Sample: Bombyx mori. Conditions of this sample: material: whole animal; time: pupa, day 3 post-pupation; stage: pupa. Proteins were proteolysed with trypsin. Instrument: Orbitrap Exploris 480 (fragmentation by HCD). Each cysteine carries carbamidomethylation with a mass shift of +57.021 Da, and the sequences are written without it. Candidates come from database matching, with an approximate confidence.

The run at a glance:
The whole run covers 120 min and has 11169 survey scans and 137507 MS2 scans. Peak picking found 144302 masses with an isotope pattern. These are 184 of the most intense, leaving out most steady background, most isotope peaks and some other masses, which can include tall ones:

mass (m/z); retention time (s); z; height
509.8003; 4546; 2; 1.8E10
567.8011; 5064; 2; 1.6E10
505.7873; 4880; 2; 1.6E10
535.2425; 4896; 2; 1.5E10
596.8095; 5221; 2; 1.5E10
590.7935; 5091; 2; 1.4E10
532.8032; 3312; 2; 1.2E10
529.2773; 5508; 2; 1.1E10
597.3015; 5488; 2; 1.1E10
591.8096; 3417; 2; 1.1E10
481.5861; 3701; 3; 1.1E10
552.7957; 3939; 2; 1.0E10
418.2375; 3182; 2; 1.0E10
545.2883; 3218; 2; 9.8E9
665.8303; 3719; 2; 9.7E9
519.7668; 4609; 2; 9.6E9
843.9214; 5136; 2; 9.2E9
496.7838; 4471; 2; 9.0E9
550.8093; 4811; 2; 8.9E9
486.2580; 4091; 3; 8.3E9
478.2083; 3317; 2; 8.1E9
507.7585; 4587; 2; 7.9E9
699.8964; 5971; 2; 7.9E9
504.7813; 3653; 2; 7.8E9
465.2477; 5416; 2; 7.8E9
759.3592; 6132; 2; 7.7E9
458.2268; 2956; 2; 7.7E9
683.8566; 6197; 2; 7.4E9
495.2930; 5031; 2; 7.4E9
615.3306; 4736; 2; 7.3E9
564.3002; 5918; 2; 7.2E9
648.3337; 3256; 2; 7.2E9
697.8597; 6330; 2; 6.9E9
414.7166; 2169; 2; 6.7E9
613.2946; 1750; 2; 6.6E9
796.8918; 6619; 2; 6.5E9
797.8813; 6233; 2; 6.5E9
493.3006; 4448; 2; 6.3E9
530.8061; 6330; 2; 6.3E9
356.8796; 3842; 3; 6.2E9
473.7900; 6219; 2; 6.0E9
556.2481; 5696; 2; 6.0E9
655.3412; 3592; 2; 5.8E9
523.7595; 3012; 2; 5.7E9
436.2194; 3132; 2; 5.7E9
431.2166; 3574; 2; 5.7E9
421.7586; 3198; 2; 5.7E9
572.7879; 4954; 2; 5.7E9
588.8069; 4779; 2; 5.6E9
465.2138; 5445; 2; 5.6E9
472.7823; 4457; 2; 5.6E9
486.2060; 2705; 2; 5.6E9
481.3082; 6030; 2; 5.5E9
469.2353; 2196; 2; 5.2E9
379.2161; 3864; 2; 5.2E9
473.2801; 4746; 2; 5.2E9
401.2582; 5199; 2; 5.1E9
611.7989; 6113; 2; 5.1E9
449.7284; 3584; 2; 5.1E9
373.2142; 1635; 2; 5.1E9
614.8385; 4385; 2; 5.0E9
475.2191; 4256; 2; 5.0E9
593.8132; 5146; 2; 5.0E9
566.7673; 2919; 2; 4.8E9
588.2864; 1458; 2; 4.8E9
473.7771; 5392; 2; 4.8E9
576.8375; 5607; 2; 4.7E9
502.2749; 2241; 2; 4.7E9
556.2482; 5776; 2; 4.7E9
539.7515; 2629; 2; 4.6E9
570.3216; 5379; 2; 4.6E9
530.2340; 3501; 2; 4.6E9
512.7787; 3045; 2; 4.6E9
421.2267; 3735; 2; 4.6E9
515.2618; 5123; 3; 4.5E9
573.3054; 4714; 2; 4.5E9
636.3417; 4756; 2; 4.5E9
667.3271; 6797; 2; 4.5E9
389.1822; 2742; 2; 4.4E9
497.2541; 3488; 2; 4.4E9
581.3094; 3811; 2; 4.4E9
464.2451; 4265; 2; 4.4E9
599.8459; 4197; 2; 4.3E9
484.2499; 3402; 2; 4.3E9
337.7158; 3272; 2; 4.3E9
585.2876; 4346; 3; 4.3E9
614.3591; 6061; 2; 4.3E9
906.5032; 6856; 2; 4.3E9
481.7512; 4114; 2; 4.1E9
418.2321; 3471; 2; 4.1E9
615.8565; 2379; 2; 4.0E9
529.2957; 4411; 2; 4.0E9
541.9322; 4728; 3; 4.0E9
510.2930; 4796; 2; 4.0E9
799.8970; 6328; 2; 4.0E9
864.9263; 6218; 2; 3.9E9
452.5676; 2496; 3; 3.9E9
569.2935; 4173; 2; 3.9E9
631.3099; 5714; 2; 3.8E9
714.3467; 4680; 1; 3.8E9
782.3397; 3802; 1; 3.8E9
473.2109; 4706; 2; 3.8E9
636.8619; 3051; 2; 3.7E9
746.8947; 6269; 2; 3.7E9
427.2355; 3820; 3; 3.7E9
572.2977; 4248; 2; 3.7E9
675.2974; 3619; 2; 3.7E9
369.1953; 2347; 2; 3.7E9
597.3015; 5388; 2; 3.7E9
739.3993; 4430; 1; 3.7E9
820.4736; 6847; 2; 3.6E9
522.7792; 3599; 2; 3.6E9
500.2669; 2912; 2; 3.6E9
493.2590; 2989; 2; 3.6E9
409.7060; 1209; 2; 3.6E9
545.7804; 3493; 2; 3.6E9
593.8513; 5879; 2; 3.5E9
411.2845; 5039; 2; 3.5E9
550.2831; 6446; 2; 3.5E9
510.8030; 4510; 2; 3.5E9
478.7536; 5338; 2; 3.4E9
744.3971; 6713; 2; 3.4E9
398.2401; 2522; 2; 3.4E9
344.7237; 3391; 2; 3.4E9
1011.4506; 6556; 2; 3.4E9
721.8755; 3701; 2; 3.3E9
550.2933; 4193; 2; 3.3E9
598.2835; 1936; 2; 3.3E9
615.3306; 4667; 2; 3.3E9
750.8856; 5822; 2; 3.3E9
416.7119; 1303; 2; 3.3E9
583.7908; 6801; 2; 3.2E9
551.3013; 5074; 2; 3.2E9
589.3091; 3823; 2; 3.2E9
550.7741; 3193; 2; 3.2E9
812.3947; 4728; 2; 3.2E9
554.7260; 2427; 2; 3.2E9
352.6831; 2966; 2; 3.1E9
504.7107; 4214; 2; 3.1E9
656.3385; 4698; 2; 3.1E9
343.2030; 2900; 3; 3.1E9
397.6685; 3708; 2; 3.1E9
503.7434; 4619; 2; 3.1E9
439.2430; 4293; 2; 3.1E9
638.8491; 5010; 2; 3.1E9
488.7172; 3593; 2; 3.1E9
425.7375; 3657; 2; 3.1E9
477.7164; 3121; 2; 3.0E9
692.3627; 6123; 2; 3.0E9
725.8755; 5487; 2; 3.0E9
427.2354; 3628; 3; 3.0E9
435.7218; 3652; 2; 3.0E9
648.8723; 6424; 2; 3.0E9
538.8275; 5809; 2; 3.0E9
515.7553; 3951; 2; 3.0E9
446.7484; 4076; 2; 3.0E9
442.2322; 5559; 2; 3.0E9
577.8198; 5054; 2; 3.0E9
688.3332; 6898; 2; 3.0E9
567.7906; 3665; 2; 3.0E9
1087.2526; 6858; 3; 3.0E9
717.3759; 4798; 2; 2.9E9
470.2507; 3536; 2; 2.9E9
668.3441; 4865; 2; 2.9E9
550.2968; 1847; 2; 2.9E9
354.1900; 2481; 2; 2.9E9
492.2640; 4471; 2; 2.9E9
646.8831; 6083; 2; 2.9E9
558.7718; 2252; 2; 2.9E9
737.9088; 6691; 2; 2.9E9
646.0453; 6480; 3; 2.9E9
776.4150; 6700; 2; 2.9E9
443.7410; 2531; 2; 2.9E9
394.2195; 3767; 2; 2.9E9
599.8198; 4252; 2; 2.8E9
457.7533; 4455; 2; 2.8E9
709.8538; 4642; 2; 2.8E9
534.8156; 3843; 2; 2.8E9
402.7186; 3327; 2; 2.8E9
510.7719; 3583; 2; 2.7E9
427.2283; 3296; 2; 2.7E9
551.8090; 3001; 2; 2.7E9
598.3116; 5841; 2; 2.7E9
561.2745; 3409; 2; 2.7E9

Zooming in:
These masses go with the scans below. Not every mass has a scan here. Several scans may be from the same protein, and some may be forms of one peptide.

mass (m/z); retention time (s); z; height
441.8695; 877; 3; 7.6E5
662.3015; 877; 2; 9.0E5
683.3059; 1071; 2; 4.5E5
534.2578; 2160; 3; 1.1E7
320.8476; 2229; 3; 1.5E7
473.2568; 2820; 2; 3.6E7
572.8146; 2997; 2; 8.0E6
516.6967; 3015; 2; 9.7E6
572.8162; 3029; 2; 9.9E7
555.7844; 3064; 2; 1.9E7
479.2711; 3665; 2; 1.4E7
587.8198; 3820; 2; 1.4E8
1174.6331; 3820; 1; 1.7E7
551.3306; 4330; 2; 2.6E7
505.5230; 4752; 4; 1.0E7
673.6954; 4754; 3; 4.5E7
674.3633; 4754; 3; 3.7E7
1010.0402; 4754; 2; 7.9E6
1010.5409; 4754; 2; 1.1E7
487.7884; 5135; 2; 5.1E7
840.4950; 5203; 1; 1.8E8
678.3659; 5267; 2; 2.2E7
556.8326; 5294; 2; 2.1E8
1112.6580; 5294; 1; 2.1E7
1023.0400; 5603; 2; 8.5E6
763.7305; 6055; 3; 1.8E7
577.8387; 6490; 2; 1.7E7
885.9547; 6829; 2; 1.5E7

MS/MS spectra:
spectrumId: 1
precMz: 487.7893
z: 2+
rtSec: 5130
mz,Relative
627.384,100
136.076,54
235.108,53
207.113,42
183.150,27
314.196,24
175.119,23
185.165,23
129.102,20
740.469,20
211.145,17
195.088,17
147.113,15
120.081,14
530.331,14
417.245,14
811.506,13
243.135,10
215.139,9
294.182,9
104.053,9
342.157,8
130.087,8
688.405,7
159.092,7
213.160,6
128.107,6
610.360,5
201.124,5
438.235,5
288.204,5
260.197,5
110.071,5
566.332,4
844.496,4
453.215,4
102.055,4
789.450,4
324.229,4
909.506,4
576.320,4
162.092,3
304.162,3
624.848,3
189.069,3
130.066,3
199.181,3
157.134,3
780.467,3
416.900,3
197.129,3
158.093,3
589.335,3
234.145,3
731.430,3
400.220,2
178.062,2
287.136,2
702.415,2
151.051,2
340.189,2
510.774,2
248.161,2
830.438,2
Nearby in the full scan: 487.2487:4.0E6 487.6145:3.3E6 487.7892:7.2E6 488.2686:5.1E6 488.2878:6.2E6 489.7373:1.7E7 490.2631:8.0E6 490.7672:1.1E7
Assignments: y1 175.119, y2 304.162, y3 417.245, y4 530.331, y5 627.384, y5^2 314.196, y6 740.469, y7 811.506, b2 235.108, y1-NH3 158.093, y2-NH3 287.136, y3-NH3 400.220, y5-NH3 610.360, a2 207.113, internal LP-CO 183.150, internal LP 211.145, internal IE-CO 215.139, internal IE 243.135, internal LPL 324.229, imm(E) 102.055, imm(Y) 136.076
Top candidate: YALPLIER (confidence 99%)
Protein: NADH-cytochrome b5 reductase (A0A8R2GBH4)

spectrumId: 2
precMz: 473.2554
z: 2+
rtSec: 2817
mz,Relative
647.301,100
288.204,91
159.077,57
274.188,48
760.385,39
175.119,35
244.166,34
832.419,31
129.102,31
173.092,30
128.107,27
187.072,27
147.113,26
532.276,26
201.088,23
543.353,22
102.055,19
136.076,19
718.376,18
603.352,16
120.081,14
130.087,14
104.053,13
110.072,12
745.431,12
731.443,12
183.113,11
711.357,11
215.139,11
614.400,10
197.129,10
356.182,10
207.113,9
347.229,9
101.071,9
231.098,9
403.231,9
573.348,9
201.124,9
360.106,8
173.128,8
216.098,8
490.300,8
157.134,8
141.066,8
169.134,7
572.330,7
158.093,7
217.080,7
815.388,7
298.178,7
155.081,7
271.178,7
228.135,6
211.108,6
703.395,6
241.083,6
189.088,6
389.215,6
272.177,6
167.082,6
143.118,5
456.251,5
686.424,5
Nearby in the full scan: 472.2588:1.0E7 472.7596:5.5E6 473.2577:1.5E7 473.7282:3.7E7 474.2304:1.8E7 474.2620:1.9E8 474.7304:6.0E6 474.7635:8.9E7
Assignments: y1 175.119, y2 274.188, y3 389.215, y5 603.352, y6 718.376, y7 832.419, b2 228.135, y1-NH3 158.093, y7-NH3 815.388, b2-NH3 211.108
Top candidate: INDTIDVR (confidence 99%)
Protein: NADH-cytochrome b5 reductase (A0A8R2GBH4)

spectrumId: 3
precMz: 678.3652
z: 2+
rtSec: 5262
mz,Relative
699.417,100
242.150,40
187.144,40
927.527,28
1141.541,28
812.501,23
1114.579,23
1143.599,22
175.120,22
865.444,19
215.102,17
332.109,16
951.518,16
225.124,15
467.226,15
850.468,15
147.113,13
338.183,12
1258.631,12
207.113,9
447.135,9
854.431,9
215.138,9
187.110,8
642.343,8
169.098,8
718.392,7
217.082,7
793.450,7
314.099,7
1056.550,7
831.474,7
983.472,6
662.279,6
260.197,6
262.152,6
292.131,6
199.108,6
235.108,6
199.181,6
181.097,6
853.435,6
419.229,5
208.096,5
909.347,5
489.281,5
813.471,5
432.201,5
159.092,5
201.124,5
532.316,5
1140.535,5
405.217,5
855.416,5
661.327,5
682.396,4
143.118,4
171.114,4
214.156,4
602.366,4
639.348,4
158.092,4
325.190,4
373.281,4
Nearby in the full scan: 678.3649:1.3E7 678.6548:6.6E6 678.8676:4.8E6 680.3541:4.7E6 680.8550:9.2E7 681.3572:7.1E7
Assignments: y1 147.113, y2 260.197, y3 373.281, y7 793.450, y8 850.468, y9 951.518, y10 1114.579, b2 242.150, b3 405.217, b2-NH3 225.124, a2 214.156
Top candidate: LQYTGN(deam)GTFLIK (confidence 90%)
Protein: NADH-cytochrome b5 reductase (A0A8R2GBH4)

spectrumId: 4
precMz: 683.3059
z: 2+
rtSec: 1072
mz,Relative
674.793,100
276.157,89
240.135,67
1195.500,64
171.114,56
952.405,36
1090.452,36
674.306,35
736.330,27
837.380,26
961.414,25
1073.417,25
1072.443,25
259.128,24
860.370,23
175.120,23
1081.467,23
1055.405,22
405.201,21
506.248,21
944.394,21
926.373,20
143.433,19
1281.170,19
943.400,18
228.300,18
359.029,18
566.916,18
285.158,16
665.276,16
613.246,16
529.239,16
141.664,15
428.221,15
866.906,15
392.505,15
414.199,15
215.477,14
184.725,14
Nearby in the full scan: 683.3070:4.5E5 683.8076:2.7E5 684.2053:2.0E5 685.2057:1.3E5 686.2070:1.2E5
Assignments: y2 276.157, y3 405.201, y4 506.248, y6 736.330, y7 837.380, y8 952.405, y9 1081.467, y10 1195.500, b1 171.114, b2 285.158, b3 414.199, b7 860.370, b8 961.414, b9 1090.452, y2-NH3 259.128, b5-NH3 613.246, b8-H2O 943.400, b8-NH3 944.394, b9-H2O 1072.443, b9-NH3 1073.417, p-H2O^2 674.306, p-NH3^2 674.793
Top candidate: (ac)-KNEDTTETEKE (confidence 90%)
Protein: Prostamide/prostaglandin F synthase (A0A8R2HLT8)

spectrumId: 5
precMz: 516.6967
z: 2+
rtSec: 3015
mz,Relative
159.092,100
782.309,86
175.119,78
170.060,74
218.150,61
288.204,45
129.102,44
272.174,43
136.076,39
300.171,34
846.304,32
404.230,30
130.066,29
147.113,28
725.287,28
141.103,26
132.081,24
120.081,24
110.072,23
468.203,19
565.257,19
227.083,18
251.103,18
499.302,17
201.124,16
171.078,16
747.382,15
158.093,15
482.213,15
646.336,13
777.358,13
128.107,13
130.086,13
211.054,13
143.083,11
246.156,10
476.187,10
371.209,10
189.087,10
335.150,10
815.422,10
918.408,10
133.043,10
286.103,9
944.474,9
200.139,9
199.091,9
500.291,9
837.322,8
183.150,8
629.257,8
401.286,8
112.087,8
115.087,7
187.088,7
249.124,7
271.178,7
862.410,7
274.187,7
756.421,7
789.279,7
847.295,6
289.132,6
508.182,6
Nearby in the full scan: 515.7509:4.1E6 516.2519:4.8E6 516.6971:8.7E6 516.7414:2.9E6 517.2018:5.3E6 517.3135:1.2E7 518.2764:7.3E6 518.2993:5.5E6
Assignments: y1 175.119, y2 335.150, y3 482.213, y4 629.257, y5 789.279, y6 846.304, y1-NH3 158.093, y4-CH4SO 565.257, y5-CH4SO 725.287, y6-CH4SO 782.309, p-NH3^2 508.182, imm(R-NH3) 112.087, imm(F) 120.081, imm(C(cam)) 133.043, imm(W) 159.092
Top candidate: WGCM(ox)FCR (confidence 99%)
Protein: Prostamide/prostaglandin F synthase (A0A8R2HLT8)

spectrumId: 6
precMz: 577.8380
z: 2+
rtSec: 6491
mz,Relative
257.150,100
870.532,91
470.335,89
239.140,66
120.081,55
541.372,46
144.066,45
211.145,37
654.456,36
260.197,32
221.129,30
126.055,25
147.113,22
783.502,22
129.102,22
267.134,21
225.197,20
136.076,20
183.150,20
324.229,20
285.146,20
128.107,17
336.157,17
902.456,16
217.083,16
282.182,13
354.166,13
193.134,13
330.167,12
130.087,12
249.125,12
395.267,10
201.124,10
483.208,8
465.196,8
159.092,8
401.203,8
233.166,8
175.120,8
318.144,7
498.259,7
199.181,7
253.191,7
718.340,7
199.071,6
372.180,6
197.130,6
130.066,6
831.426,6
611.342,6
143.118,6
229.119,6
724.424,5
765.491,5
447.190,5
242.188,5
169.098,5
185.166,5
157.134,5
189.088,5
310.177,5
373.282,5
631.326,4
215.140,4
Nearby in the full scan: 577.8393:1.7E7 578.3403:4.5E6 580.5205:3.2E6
Assignments: y1 147.113, y2 260.197, y3 373.282, y4 470.335, y5 541.372, y6 654.456, y7 783.502, y8 870.532, b2 285.146, b3 372.180, y1-H2O 129.102, y1-NH3 130.087, y2-H2O 242.188, y7-H2O 765.491, b2-H2O 267.134, b3-H2O 354.166, b4-H2O 483.208, a1 144.066, a2 257.150, internal AP 169.098, internal PI-CO 183.150, internal SE-CO 189.088, internal SE-H2O 199.071, internal LS 201.124, internal PI 211.145, internal SE 217.083, internal IAP 282.182, internal PIL 324.229, internal LSE 330.167, internal IAPI 395.267, internal SEIA 401.203
Top candidate: (ac)-ELSEIAPILK (confidence 75%)
Protein: Prostamide/prostaglandin F synthase (A0A8R2HLT8), if the peptide is right

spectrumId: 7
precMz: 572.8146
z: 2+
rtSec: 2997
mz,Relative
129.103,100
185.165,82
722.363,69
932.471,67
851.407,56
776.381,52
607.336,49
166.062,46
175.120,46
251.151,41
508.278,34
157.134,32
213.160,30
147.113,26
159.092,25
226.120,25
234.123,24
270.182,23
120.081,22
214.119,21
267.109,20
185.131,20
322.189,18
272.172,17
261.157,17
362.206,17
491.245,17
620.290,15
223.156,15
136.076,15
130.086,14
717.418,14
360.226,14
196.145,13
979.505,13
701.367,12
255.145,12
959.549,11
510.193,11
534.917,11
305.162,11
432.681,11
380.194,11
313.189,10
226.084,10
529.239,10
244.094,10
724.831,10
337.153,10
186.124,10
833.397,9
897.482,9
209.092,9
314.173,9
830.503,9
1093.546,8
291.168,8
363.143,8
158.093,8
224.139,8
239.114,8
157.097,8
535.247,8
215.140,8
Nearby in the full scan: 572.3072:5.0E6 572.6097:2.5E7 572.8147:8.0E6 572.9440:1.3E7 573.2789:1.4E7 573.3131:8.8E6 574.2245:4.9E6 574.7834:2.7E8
Assignments: y1 147.113, y3 291.168, y4 362.206, y5 491.245, y6 620.290, y8 776.381, y10 932.471, b2 213.160, b3 270.182, y1-H2O 129.103, y1-NH3 130.086, a2 185.165, internal GVG 214.119, internal VGVG 313.189
Top candidate: LVGVGVEEAGSK (confidence 99%)
Protein: Prostamide/prostaglandin F synthase (A0A8R2HLT8)
Probably co-isolated: IHENENKEDVWFR [z=3] - y1 175.120, b2 251.151, y2 322.189, b3 380.194, y4 607.336, y5 722.363, y6 851.407, y7 979.505, y8 1093.546

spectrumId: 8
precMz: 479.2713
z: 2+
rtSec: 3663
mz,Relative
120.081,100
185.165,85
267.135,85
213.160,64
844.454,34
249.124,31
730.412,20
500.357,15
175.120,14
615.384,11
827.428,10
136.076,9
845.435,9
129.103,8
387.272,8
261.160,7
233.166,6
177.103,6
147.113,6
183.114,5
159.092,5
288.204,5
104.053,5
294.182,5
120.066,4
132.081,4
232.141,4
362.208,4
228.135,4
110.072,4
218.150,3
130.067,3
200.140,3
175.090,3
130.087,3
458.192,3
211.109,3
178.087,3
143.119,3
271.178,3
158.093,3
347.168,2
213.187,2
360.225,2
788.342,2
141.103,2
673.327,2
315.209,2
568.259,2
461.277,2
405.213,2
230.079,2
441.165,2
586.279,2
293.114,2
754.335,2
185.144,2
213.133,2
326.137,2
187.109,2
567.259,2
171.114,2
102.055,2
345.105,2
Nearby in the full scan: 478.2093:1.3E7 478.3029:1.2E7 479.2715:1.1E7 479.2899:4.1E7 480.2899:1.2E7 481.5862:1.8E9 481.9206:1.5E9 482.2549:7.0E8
Assignments: y1 175.120, y2 288.204, y3 387.272, y4 500.357, y5 615.384, y6 730.412, y7 844.454, b2 228.135, b4 458.192, y1-NH3 158.093, y2-NH3 271.178, y7-NH3 827.428, b2-NH3 211.109, b3-NH3 326.137, b4-NH3 441.165, a2 200.140, internal NDD 345.105
Top candidate: INDDLVIR (confidence 99%)
Protein: NADH-cytochrome b5 reductase (A0A8R2GBH4)

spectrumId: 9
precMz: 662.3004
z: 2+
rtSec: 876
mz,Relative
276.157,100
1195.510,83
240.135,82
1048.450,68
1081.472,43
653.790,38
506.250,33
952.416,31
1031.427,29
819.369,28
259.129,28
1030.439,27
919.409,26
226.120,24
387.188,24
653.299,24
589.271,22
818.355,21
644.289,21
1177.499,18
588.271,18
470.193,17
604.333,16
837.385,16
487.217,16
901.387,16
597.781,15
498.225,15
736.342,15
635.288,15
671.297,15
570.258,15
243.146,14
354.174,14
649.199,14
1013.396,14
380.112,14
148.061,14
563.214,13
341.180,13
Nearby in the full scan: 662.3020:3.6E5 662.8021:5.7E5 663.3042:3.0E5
Relative to scan 4, this peptide measures about 42.01 Da lighter. Recurring here: that scan's y2, y4, y6, y7, y8, y9 and y10. Moved by the same mass: scan 4's b2 to 243.146, b7 to 818.355, b8 to 919.409, b9 to 1048.450.
Assignments: y1 148.061, y2 276.157, y4 506.250, y5 635.288, y6 736.342, y7 837.385, y8 952.416, y9 1081.472, y10 1195.510, b2 243.146, b4 487.217, b5 588.271, b7 818.355, b8 919.409, b9 1048.450, y2-NH3 259.129, y3-H2O 387.188, y7-H2O 819.369, y10-H2O 1177.499, b2-NH3 226.120, b3-H2O 354.174, b4-NH3 470.193, b5-H2O 570.258, b6-H2O 671.297, b8-H2O 901.387, b9-H2O 1030.439, b9-NH3 1031.427, p-H2O^2 653.299, p-NH3^2 653.790
Top candidate: KNEDTTETEKE (confidence 99%)
Protein: Prostamide/prostaglandin F synthase (A0A8R2HLT8)

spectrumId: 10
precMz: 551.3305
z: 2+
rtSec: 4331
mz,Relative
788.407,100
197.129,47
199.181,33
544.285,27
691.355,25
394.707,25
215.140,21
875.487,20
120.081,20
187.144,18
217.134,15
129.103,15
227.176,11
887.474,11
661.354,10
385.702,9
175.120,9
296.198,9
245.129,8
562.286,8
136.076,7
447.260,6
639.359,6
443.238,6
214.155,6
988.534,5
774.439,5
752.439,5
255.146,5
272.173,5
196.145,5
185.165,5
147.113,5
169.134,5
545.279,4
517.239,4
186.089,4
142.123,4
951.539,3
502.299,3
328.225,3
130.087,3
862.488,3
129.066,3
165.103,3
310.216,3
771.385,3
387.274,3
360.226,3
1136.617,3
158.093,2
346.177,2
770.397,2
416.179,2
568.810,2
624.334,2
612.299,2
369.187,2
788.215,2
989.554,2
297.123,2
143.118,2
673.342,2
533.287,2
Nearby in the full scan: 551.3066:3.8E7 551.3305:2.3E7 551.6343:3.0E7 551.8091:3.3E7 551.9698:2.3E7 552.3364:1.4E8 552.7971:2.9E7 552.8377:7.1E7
Assignments: y1 147.113, y3 360.226, y4 447.260, y5 562.286, y6 661.354, y7 774.439, y8 875.487, b2 227.176, b3 328.225, y1-H2O 129.103, y1-NH3 130.087, b3-H2O 310.216, a2 199.181
Top candidate: LITLVDSNVK (confidence 99%)
Protein: NADH-cytochrome b5 reductase (A0A8R2GBH4)
Probably co-isolated: QIFQGQAQIHDVLR [z=3] - y1 175.120, y3 387.274, y4 502.299, y5 639.359, y8 951.539, y10 1136.617

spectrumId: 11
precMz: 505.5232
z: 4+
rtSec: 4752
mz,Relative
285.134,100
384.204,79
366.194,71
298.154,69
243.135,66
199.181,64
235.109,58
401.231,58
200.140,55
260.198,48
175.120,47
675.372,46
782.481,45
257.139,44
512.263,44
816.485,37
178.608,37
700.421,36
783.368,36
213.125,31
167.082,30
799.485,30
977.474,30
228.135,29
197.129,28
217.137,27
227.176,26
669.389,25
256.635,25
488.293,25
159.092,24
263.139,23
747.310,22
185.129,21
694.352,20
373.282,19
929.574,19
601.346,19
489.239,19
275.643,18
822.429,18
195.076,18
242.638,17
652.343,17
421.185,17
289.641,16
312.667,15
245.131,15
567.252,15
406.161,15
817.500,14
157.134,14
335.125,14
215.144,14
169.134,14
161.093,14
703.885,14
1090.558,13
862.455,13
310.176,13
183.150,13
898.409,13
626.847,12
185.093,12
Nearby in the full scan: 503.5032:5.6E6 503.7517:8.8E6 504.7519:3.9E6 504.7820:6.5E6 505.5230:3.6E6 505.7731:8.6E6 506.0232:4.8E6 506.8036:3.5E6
Assignments: y2 260.198, y3 373.282, y7 816.485, y8 929.574, y11^2 626.847, y12^2 675.372, y13^2 703.885, b2 285.134, b3 384.204, b4 512.263, b4^2 256.635, b3-H2O 366.194, b5-H2O^2 298.154, a2 257.139, internal PADH 421.185
Top candidate: HFVQTGPADHLSNLEILK (confidence 99%)
Protein: Prostamide/prostaglandin F synthase (A0A8R2HLT8)

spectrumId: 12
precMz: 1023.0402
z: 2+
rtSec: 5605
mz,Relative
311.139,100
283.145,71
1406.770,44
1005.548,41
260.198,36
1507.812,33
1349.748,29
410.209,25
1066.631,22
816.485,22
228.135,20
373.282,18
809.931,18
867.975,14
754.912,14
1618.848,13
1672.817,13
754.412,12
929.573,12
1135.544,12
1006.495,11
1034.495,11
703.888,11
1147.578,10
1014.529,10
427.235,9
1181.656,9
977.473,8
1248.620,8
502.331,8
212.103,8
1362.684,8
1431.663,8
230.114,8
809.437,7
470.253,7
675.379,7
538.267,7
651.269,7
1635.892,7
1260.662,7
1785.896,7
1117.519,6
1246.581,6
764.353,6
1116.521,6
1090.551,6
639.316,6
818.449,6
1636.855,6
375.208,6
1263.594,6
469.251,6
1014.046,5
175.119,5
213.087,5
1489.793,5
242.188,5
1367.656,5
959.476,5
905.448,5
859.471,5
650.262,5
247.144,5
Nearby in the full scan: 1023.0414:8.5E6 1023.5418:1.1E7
Compared with scan 11, this peptide measures about 26.00 Da heavier. The peaks in common include scan 11's y2, y3, y7, y8, y12^2 and y13^2.
Assignments: y2 260.198, y3 373.282, y4 502.331, y7 816.485, y8 929.573, y9 1066.631, y10 1181.656, y12 1349.748, y12^2 675.379, y13 1406.770, y13^2 703.888, y14 1507.812, y14^2 754.412, y15 1635.892, y15^2 818.449, y16^2 867.975, b10 1116.521, b15 1672.817, b16 1785.896, y2-H2O 242.188, y14-H2O 1489.793, y15-NH3 1618.848, y15-H2O^2 809.437, y15-NH3^2 809.931, y16-NH3^2 859.471, p-H2O^2 1014.046, p-NH3^2 1014.529, internal QT-H2O 212.103, internal VQ 228.135, internal QT 230.114, internal FV 247.144, y14^2+i 754.912, b10+i 1117.519
Top candidate: (+26)-HFVQTGPADHLSNLEILK (confidence 85%)
Protein: Prostamide/prostaglandin F synthase (A0A8R2HLT8)

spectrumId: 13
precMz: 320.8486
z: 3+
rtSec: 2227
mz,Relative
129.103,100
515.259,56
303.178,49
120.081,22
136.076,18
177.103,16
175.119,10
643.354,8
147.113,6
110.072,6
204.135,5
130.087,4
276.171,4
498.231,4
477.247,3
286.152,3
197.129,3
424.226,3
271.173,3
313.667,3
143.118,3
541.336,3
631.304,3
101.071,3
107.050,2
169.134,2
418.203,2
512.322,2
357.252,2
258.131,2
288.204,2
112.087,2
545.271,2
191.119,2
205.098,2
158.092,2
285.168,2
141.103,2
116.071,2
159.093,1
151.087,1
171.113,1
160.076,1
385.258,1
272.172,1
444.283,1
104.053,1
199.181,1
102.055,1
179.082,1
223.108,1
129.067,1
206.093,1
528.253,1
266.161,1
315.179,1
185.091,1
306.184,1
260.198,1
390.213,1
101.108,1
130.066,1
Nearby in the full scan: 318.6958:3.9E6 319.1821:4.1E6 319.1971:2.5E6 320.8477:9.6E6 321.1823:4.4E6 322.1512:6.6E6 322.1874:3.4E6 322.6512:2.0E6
Assignments: y1 175.119, y2 303.178, y3 418.203, y4 515.259, y4^2 258.131, y5 643.354, y7^2 424.226, b2 171.113, b5^2 272.172, y1-NH3 158.092, y2-H2O 285.168, y2-NH3 286.152, y4-NH3 498.231, y5-NH3^2 313.667, a2 143.118, internal GF-CO 177.103, internal GF 205.098, internal FK 276.171, imm(Q) 101.071, imm(K) 101.108, imm(R-NH3) 112.087, imm(F) 120.081
Top candidate: LGFKPDQR (confidence 99%)
Protein: NADH-cytochrome b5 reductase (A0A8R2GBH4)

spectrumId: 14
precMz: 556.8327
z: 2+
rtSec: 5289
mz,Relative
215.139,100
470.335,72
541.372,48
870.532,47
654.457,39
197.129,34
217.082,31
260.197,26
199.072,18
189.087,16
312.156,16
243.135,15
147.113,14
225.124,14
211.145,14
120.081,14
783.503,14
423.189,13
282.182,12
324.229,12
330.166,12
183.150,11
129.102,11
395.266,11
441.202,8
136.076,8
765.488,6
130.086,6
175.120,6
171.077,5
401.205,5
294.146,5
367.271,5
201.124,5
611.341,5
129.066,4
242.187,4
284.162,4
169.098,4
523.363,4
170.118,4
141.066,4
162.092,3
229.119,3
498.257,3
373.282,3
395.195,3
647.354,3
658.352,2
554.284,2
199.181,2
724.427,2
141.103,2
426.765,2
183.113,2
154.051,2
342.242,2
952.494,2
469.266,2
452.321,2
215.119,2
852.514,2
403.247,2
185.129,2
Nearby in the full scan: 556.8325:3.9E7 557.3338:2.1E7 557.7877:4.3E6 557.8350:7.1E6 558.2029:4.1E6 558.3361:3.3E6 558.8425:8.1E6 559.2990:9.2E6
Assignments: y1 147.113, y2 260.197, y3 373.282, y4 470.335, y5 541.372, y6 654.457, y7 783.503, y8 870.532, b2 243.135, b3 330.166, y1-H2O 129.102, y1-NH3 130.086, y2-H2O 242.187, y4-H2O 452.321, y7-H2O 765.488, y8-H2O 852.514, y8-H2O^2 426.765, b2-H2O 225.124, b3-H2O 312.156, b4-H2O 441.202, b5-H2O 554.284, a2 215.139, internal AP-CO 141.103, internal AP 169.098, internal LS-H2O 183.113, internal PI-CO 183.150, internal IA 185.129, internal SE-CO 189.087, internal SE-H2O 199.072, internal LS 201.124, internal PI 211.145, internal SE 217.082, internal IAP 282.182, internal PIL 324.229, internal IAPI 395.266, internal SEIA 401.205
Top candidate: ELSEIAPILK (confidence 99%)
Protein: Prostamide/prostaglandin F synthase (A0A8R2HLT8)

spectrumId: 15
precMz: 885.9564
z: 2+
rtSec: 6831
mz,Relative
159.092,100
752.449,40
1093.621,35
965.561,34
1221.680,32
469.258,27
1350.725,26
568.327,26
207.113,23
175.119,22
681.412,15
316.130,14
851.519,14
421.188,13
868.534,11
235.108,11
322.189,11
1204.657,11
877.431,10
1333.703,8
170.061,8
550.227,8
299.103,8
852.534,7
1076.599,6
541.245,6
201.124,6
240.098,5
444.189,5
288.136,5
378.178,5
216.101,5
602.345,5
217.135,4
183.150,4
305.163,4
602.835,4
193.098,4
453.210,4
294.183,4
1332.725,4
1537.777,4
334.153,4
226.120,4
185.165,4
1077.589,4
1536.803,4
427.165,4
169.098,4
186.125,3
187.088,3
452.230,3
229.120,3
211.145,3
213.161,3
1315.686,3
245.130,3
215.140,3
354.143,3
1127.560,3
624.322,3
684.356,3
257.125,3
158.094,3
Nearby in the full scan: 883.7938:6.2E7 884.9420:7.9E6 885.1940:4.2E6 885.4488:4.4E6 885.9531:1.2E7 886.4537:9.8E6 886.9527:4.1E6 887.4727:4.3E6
Assignments: y1 175.119, y2 322.189, y3 469.258, y4 568.327, y5 681.412, y6 752.449, y7 851.519, y8 965.561, y9 1093.621, y10 1221.680, y11 1350.725, y12 1536.803, b2 235.108, b3 421.188, b4 550.227, y1-NH3 158.094, y2-NH3 305.163, y3-NH3 452.230, y9-NH3 1076.599, y10-NH3 1204.657, y10-NH3^2 602.835, y11-NH3 1333.703, a2 207.113, internal IV-CO 185.165, internal IV 213.161, internal QQ 257.125, internal WE-CO 288.136, internal WE 316.130, internal WEQ 444.189, imm(W) 159.092
Top candidate: SFWEQQNVAIVFFR (confidence 99%)
Protein: Prostamide/prostaglandin F synthase (A0A8R2HLT8)

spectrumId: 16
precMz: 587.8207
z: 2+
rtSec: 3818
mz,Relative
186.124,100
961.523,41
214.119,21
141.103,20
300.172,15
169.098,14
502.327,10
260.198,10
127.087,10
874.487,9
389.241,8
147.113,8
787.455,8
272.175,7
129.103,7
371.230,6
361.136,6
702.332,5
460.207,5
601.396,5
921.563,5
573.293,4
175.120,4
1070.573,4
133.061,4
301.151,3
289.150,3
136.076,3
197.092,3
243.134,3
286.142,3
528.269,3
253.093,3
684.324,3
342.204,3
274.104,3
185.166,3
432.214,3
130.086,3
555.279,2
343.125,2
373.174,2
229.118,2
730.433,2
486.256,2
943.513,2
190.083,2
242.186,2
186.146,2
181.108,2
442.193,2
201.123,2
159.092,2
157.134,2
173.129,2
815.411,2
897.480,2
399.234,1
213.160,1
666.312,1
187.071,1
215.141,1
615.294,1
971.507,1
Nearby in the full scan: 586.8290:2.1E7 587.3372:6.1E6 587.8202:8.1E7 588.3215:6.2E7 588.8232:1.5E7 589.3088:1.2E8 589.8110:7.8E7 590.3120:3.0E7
Assignments: y1 147.113, y2 260.198, y3 389.241, y4 502.327, y5 601.396, y6 730.433, y7 787.455, y8 874.487, y9 961.523, b2 214.119, b3 301.151, y1-H2O 129.103, y1-NH3 130.086, y2-H2O 242.186, y3-H2O 371.230, y9-H2O 943.513, b2-NH3 197.092, a2 186.124, internal VL-CO 185.166, internal GE 187.071, internal EV-CO 201.123, internal VL 213.160, internal LE-CO 215.141, internal EV 229.118, internal LE 243.134, internal SGE 274.104, internal GEV 286.142, internal EVL 342.204, internal SSGE 361.136, internal SGEV 373.174
Top candidate: NVSSGEVLELK (confidence 99%)
Protein: Prostamide/prostaglandin F synthase (A0A8R2HLT8)

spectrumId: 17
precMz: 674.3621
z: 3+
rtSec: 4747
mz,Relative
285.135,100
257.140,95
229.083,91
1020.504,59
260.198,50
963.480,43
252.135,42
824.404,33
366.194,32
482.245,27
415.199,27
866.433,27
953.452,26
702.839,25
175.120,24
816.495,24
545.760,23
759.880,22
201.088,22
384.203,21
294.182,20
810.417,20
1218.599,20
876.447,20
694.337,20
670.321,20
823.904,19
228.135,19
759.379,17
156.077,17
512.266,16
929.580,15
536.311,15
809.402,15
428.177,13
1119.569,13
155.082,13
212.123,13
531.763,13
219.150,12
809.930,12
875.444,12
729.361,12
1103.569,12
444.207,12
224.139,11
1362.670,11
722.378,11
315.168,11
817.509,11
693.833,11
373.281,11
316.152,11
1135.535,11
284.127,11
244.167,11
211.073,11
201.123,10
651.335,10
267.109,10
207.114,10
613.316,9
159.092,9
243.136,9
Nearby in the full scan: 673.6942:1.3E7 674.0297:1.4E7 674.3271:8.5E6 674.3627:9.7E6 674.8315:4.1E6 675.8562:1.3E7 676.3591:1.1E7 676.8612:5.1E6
Assignments: y2 260.198, y3 373.281, y7 816.495, y8 929.580, b2 285.135, b3 384.203, b4 512.266, b5 613.316, b6 670.321, b9 953.452, b10^2 545.760, b13^2 702.839, b14^2 759.379, b15^2 823.904, y15-NH3^2 809.930, b3-H2O 366.194, b13-H2O^2 693.833, a2 257.140, internal PAD 284.127, internal LSN 315.168, internal SNLE 444.207, b13-H2O^2+i 694.337, b14^2+i 759.880, b15^2+i 824.404
Top candidate: HFVQTGPADHLSNLEILK via the M+2 peak (confidence 99%)
Protein: Prostamide/prostaglandin F synthase (A0A8R2HLT8)

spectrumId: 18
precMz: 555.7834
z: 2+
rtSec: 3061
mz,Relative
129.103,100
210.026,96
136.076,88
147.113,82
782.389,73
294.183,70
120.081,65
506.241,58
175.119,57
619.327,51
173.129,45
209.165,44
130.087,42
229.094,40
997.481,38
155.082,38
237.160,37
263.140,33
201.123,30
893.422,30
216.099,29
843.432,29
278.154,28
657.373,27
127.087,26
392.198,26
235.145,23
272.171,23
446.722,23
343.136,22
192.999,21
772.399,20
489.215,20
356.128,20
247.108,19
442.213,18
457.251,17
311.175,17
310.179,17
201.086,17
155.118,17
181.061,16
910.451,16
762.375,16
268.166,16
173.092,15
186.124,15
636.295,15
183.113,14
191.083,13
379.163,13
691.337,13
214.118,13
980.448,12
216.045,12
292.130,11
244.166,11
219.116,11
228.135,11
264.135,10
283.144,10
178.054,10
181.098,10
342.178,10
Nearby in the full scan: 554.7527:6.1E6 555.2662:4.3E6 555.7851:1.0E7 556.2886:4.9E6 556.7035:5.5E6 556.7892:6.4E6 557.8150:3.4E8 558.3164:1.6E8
Assignments: y1 147.113, y2 278.154, y3 392.198, y4 506.241, y5 619.327, y6 782.389, y7 910.451, y8 997.481, b2 201.123, y1-H2O 129.103, y1-NH3 130.087, y4-NH3 489.215, y7-NH3 893.422, y8-NH3 980.448, b2-H2O 183.113, b3-H2O 311.175, a2 173.129, internal LNN 342.178, internal SQY 379.163, imm(Y) 136.076
Top candidate: LSQYLNNMK (confidence 99%)
Protein: NADH-cytochrome b5 reductase (A0A8R2GBH4)

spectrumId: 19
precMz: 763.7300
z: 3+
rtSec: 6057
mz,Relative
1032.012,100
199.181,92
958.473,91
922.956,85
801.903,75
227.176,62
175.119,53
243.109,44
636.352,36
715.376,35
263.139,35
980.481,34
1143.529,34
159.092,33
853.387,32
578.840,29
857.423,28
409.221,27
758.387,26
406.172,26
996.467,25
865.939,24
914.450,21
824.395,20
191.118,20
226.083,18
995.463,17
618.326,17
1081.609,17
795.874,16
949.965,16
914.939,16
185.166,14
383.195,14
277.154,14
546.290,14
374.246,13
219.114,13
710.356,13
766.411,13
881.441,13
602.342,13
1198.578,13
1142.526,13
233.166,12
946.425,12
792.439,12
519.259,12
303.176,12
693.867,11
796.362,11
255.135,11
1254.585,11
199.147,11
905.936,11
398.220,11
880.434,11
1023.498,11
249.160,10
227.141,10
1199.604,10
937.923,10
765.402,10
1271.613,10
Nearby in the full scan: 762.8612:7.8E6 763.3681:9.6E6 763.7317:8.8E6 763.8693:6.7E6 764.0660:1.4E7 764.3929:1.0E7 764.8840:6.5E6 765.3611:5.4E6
Assignments: y1 175.119, y4 546.290, y9^2 578.840, y10^2 636.352, y11^2 693.867, y12^2 758.387, y13^2 801.903, y14^2 865.939, y15^2 922.956, y16^2 958.473, y17^2 1032.012, b2 227.176, b3 374.246, y14-NH3^2 857.423, y15-NH3^2 914.450, y16-NH3^2 949.965, y17-NH3^2 1023.498, a2 199.181, internal FA-CO 191.118, internal FA 219.114, internal NQ 243.109
Top candidate: LLFANQSEDDILLRDELER (confidence 99%)
Protein: NADH-cytochrome b5 reductase (A0A8R2GBH4)

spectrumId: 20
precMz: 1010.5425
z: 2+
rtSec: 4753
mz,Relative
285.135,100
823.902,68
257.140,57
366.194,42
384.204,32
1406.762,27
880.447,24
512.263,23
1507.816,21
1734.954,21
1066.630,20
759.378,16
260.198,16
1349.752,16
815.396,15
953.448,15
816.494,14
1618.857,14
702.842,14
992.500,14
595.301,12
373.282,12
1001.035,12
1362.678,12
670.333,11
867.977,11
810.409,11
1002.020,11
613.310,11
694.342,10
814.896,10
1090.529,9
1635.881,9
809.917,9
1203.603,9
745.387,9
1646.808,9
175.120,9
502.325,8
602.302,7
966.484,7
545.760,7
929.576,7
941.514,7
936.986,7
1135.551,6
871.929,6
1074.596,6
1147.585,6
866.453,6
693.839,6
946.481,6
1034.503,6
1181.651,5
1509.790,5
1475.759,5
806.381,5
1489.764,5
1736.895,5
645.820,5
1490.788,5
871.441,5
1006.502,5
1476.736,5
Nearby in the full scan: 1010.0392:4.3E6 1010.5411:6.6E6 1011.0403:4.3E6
Assignments: y2 260.198, y3 373.282, y4 502.325, y7 816.494, y8 929.576, y9 1066.630, y10 1181.651, y12 1349.752, y13 1406.762, y14 1507.816, y15 1635.881, y16 1734.954, y16^2 867.977, y17^2 941.514, b2 285.135, b3 384.204, b4 512.263, b5 613.310, b6 670.333, b9 953.448, b10^2 545.760, b11 1203.603, b11^2 602.302, b12^2 645.820, b13^2 702.842, b14^2 759.378, b15 1646.808, b15^2 823.902, b16^2 880.447, b17^2 936.986, y14-NH3 1490.788, y15-NH3 1618.857, y15-NH3^2 809.917, b3-H2O 366.194, b5-H2O 595.301, b13-H2O^2 693.839, b15-H2O^2 814.896, b15-NH3^2 815.396, b16-H2O^2 871.441, b16-NH3^2 871.929, a2 257.140, p-H2O^2 1001.035, b13-H2O^2+i 694.342
Top candidate: HFVQTGPADHLSNLEILK via the M+1 peak (confidence 99%)
Protein: Prostamide/prostaglandin F synthase (A0A8R2HLT8)

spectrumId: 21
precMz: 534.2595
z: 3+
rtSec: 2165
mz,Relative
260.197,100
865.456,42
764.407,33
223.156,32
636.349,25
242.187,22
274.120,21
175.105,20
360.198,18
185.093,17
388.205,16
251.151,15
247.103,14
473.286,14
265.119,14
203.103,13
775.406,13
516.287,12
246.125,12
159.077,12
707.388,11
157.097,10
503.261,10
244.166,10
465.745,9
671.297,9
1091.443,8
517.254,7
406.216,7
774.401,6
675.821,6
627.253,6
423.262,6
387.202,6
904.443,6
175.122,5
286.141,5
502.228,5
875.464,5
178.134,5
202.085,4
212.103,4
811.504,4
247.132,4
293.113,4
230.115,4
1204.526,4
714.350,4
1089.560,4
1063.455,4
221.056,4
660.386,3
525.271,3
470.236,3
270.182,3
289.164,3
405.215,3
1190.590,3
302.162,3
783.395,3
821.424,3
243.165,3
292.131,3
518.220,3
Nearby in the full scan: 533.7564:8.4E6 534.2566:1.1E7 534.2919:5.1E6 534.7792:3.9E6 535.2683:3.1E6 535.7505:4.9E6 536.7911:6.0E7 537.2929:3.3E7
Assignments: y2 260.197, y7 875.464, y9 1089.560, y10 1190.590, y11^2 675.821, b2 251.151, b5 627.253, b11^2 671.297, y2-H2O 242.187, a2 223.156, internal RTE 387.202, internal DRTE 502.228
Top candidate: HICTDVNDRTELK (confidence 90%)
Protein: NADH-cytochrome b5 reductase (A0A8R2GBH4)

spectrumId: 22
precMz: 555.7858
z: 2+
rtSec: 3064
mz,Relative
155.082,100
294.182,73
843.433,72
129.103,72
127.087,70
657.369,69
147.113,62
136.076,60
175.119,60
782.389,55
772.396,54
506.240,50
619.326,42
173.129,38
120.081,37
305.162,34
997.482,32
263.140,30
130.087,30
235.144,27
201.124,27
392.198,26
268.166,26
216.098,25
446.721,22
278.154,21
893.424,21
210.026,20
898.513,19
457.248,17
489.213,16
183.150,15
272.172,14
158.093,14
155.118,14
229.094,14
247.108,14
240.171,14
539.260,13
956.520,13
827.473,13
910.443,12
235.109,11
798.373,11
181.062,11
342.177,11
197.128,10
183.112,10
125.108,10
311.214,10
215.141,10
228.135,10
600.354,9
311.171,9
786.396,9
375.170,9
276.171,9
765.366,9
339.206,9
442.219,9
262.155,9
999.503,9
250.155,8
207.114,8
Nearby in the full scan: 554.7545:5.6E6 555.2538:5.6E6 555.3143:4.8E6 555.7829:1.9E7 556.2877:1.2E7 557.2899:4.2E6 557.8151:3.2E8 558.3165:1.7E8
The same precursor as scan 18 and at about the same time. The peaks in common include that scan's y1, y2, y3, y4, y5, y6, y7 and y8.
Assignments: y1 147.113, y2 278.154, y3 392.198, y4 506.240, y5 619.326, y6 782.389, y7 910.443, y8 997.482, b2 201.124, y1-H2O 129.103, y1-NH3 130.087, y3-NH3 375.170, y4-NH3 489.213, y6-NH3 765.366, y7-NH3 893.424, b2-H2O 183.112, b3-H2O 311.171, a2 173.129, internal LNN 342.177, imm(Y) 136.076
Top candidate: LSQYLNNMK (confidence 99%)
Protein: NADH-cytochrome b5 reductase (A0A8R2GBH4)

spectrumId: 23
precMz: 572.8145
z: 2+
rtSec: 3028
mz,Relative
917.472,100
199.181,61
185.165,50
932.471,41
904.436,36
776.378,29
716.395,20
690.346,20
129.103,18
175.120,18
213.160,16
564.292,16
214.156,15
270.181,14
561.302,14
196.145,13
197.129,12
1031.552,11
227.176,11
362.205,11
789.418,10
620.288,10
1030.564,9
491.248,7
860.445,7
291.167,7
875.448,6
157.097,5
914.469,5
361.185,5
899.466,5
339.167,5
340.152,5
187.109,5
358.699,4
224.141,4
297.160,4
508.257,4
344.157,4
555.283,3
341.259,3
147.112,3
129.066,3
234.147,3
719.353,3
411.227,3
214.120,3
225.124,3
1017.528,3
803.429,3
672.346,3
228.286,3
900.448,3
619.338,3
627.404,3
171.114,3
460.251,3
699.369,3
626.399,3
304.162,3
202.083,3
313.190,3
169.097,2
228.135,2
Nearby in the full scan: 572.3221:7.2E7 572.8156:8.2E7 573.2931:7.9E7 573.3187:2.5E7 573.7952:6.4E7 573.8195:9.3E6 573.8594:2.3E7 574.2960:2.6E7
Same precursor as scan 7. Shared peaks include scan 7's b3, y1, y3, y4, y5, y6, y8 and y10.
Assignments: y1 147.112, y2 234.147, y3 291.167, y4 362.205, y5 491.248, y6 620.288, y7 719.353, y8 776.378, y9 875.448, y10 932.471, y11 1031.552, b2 213.160, b3 270.181, y1-H2O 129.103, y10-H2O 914.469, a2 185.165, internal GVG 214.120, internal VGVG 313.190
Top candidate: LVGVGVEEAGSK (confidence 99%)
Protein: Prostamide/prostaglandin F synthase (A0A8R2HLT8)
Probably co-isolated: QIDVETVGER [z=2] - y1 175.120, y2 304.162, y3 361.185, y4 460.251, y5 561.302, y6 690.346, y8 904.436, y9 1017.528

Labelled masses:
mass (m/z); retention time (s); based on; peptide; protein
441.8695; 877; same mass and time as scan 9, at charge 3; KNEDTTETEKE; Prostamide/prostaglandin F synthase (A0A8R2HLT8)
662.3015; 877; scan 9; KNEDTTETEKE; Prostamide/prostaglandin F synthase (A0A8R2HLT8)
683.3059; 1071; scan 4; (ac)-KNEDTTETEKE; Prostamide/prostaglandin F synthase (A0A8R2HLT8)
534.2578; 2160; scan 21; HICTDVNDRTELK; NADH-cytochrome b5 reductase (A0A8R2GBH4)
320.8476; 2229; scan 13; LGFKPDQR; NADH-cytochrome b5 reductase (A0A8R2GBH4)
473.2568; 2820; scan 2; INDTIDVR; NADH-cytochrome b5 reductase (A0A8R2GBH4)
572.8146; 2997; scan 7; LVGVGVEEAGSK; Prostamide/prostaglandin F synthase (A0A8R2HLT8)
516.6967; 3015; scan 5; WGCM(ox)FCR; Prostamide/prostaglandin F synthase (A0A8R2HLT8)
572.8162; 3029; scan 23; LVGVGVEEAGSK; Prostamide/prostaglandin F synthase (A0A8R2HLT8)
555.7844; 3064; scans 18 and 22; LSQYLNNMK; NADH-cytochrome b5 reductase (A0A8R2GBH4)
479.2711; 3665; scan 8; INDDLVIR; NADH-cytochrome b5 reductase (A0A8R2GBH4)
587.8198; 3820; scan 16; NVSSGEVLELK; Prostamide/prostaglandin F synthase (A0A8R2HLT8)
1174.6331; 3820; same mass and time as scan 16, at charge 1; NVSSGEVLELK; Prostamide/prostaglandin F synthase (A0A8R2HLT8)
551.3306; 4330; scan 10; LITLVDSNVK; NADH-cytochrome b5 reductase (A0A8R2GBH4)
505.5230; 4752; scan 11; HFVQTGPADHLSNLEILK; Prostamide/prostaglandin F synthase (A0A8R2HLT8)
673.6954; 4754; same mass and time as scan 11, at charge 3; HFVQTGPADHLSNLEILK; Prostamide/prostaglandin F synthase (A0A8R2HLT8)
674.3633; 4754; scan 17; HFVQTGPADHLSNLEILK via the M+2 peak; Prostamide/prostaglandin F synthase (A0A8R2HLT8)
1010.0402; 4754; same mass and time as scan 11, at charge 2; HFVQTGPADHLSNLEILK; Prostamide/prostaglandin F synthase (A0A8R2HLT8)
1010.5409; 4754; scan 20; HFVQTGPADHLSNLEILK via the M+1 peak; Prostamide/prostaglandin F synthase (A0A8R2HLT8)
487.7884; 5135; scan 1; YALPLIER; NADH-cytochrome b5 reductase (A0A8R2GBH4)
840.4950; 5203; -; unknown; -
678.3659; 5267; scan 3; LQYTGN(deam)GTFLIK; NADH-cytochrome b5 reductase (A0A8R2GBH4)
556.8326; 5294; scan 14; ELSEIAPILK; Prostamide/prostaglandin F synthase (A0A8R2HLT8)
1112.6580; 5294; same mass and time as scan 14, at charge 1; ELSEIAPILK; Prostamide/prostaglandin F synthase (A0A8R2HLT8)
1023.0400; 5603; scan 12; (+26)-HFVQTGPADHLSNLEILK; Prostamide/prostaglandin F synthase (A0A8R2HLT8)
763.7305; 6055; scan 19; LLFANQSEDDILLRDELER; NADH-cytochrome b5 reductase (A0A8R2GBH4)
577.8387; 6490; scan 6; (ac)-ELSEIAPILK (uncertain); Prostamide/prostaglandin F synthase (A0A8R2HLT8), if the peptide is right
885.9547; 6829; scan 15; SFWEQQNVAIVFFR; Prostamide/prostaglandin F synthase (A0A8R2HLT8)

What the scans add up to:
- Scans 1, 2, 3, 8, 10, 13, 18, 19, 21 and 22: 9 peptides of NADH-cytochrome b5 reductase (A0A8R2GBH4). These scans cover residues 81-98, 133-140, 175-191, 197-208, 241-272 and 339-346 of its 349 residues.
- Scans 4, 5, 7, 9, 11, 12, 14, 15, 16, 17, 20 and 23: 7 peptides of Prostamide/prostaglandin F synthase (A0A8R2HLT8). These scans cover residues 15-39, 41-47, 52-61, 67-78, 159-176 and 196-206 of its 206 residues. Scan 6 may belong here too.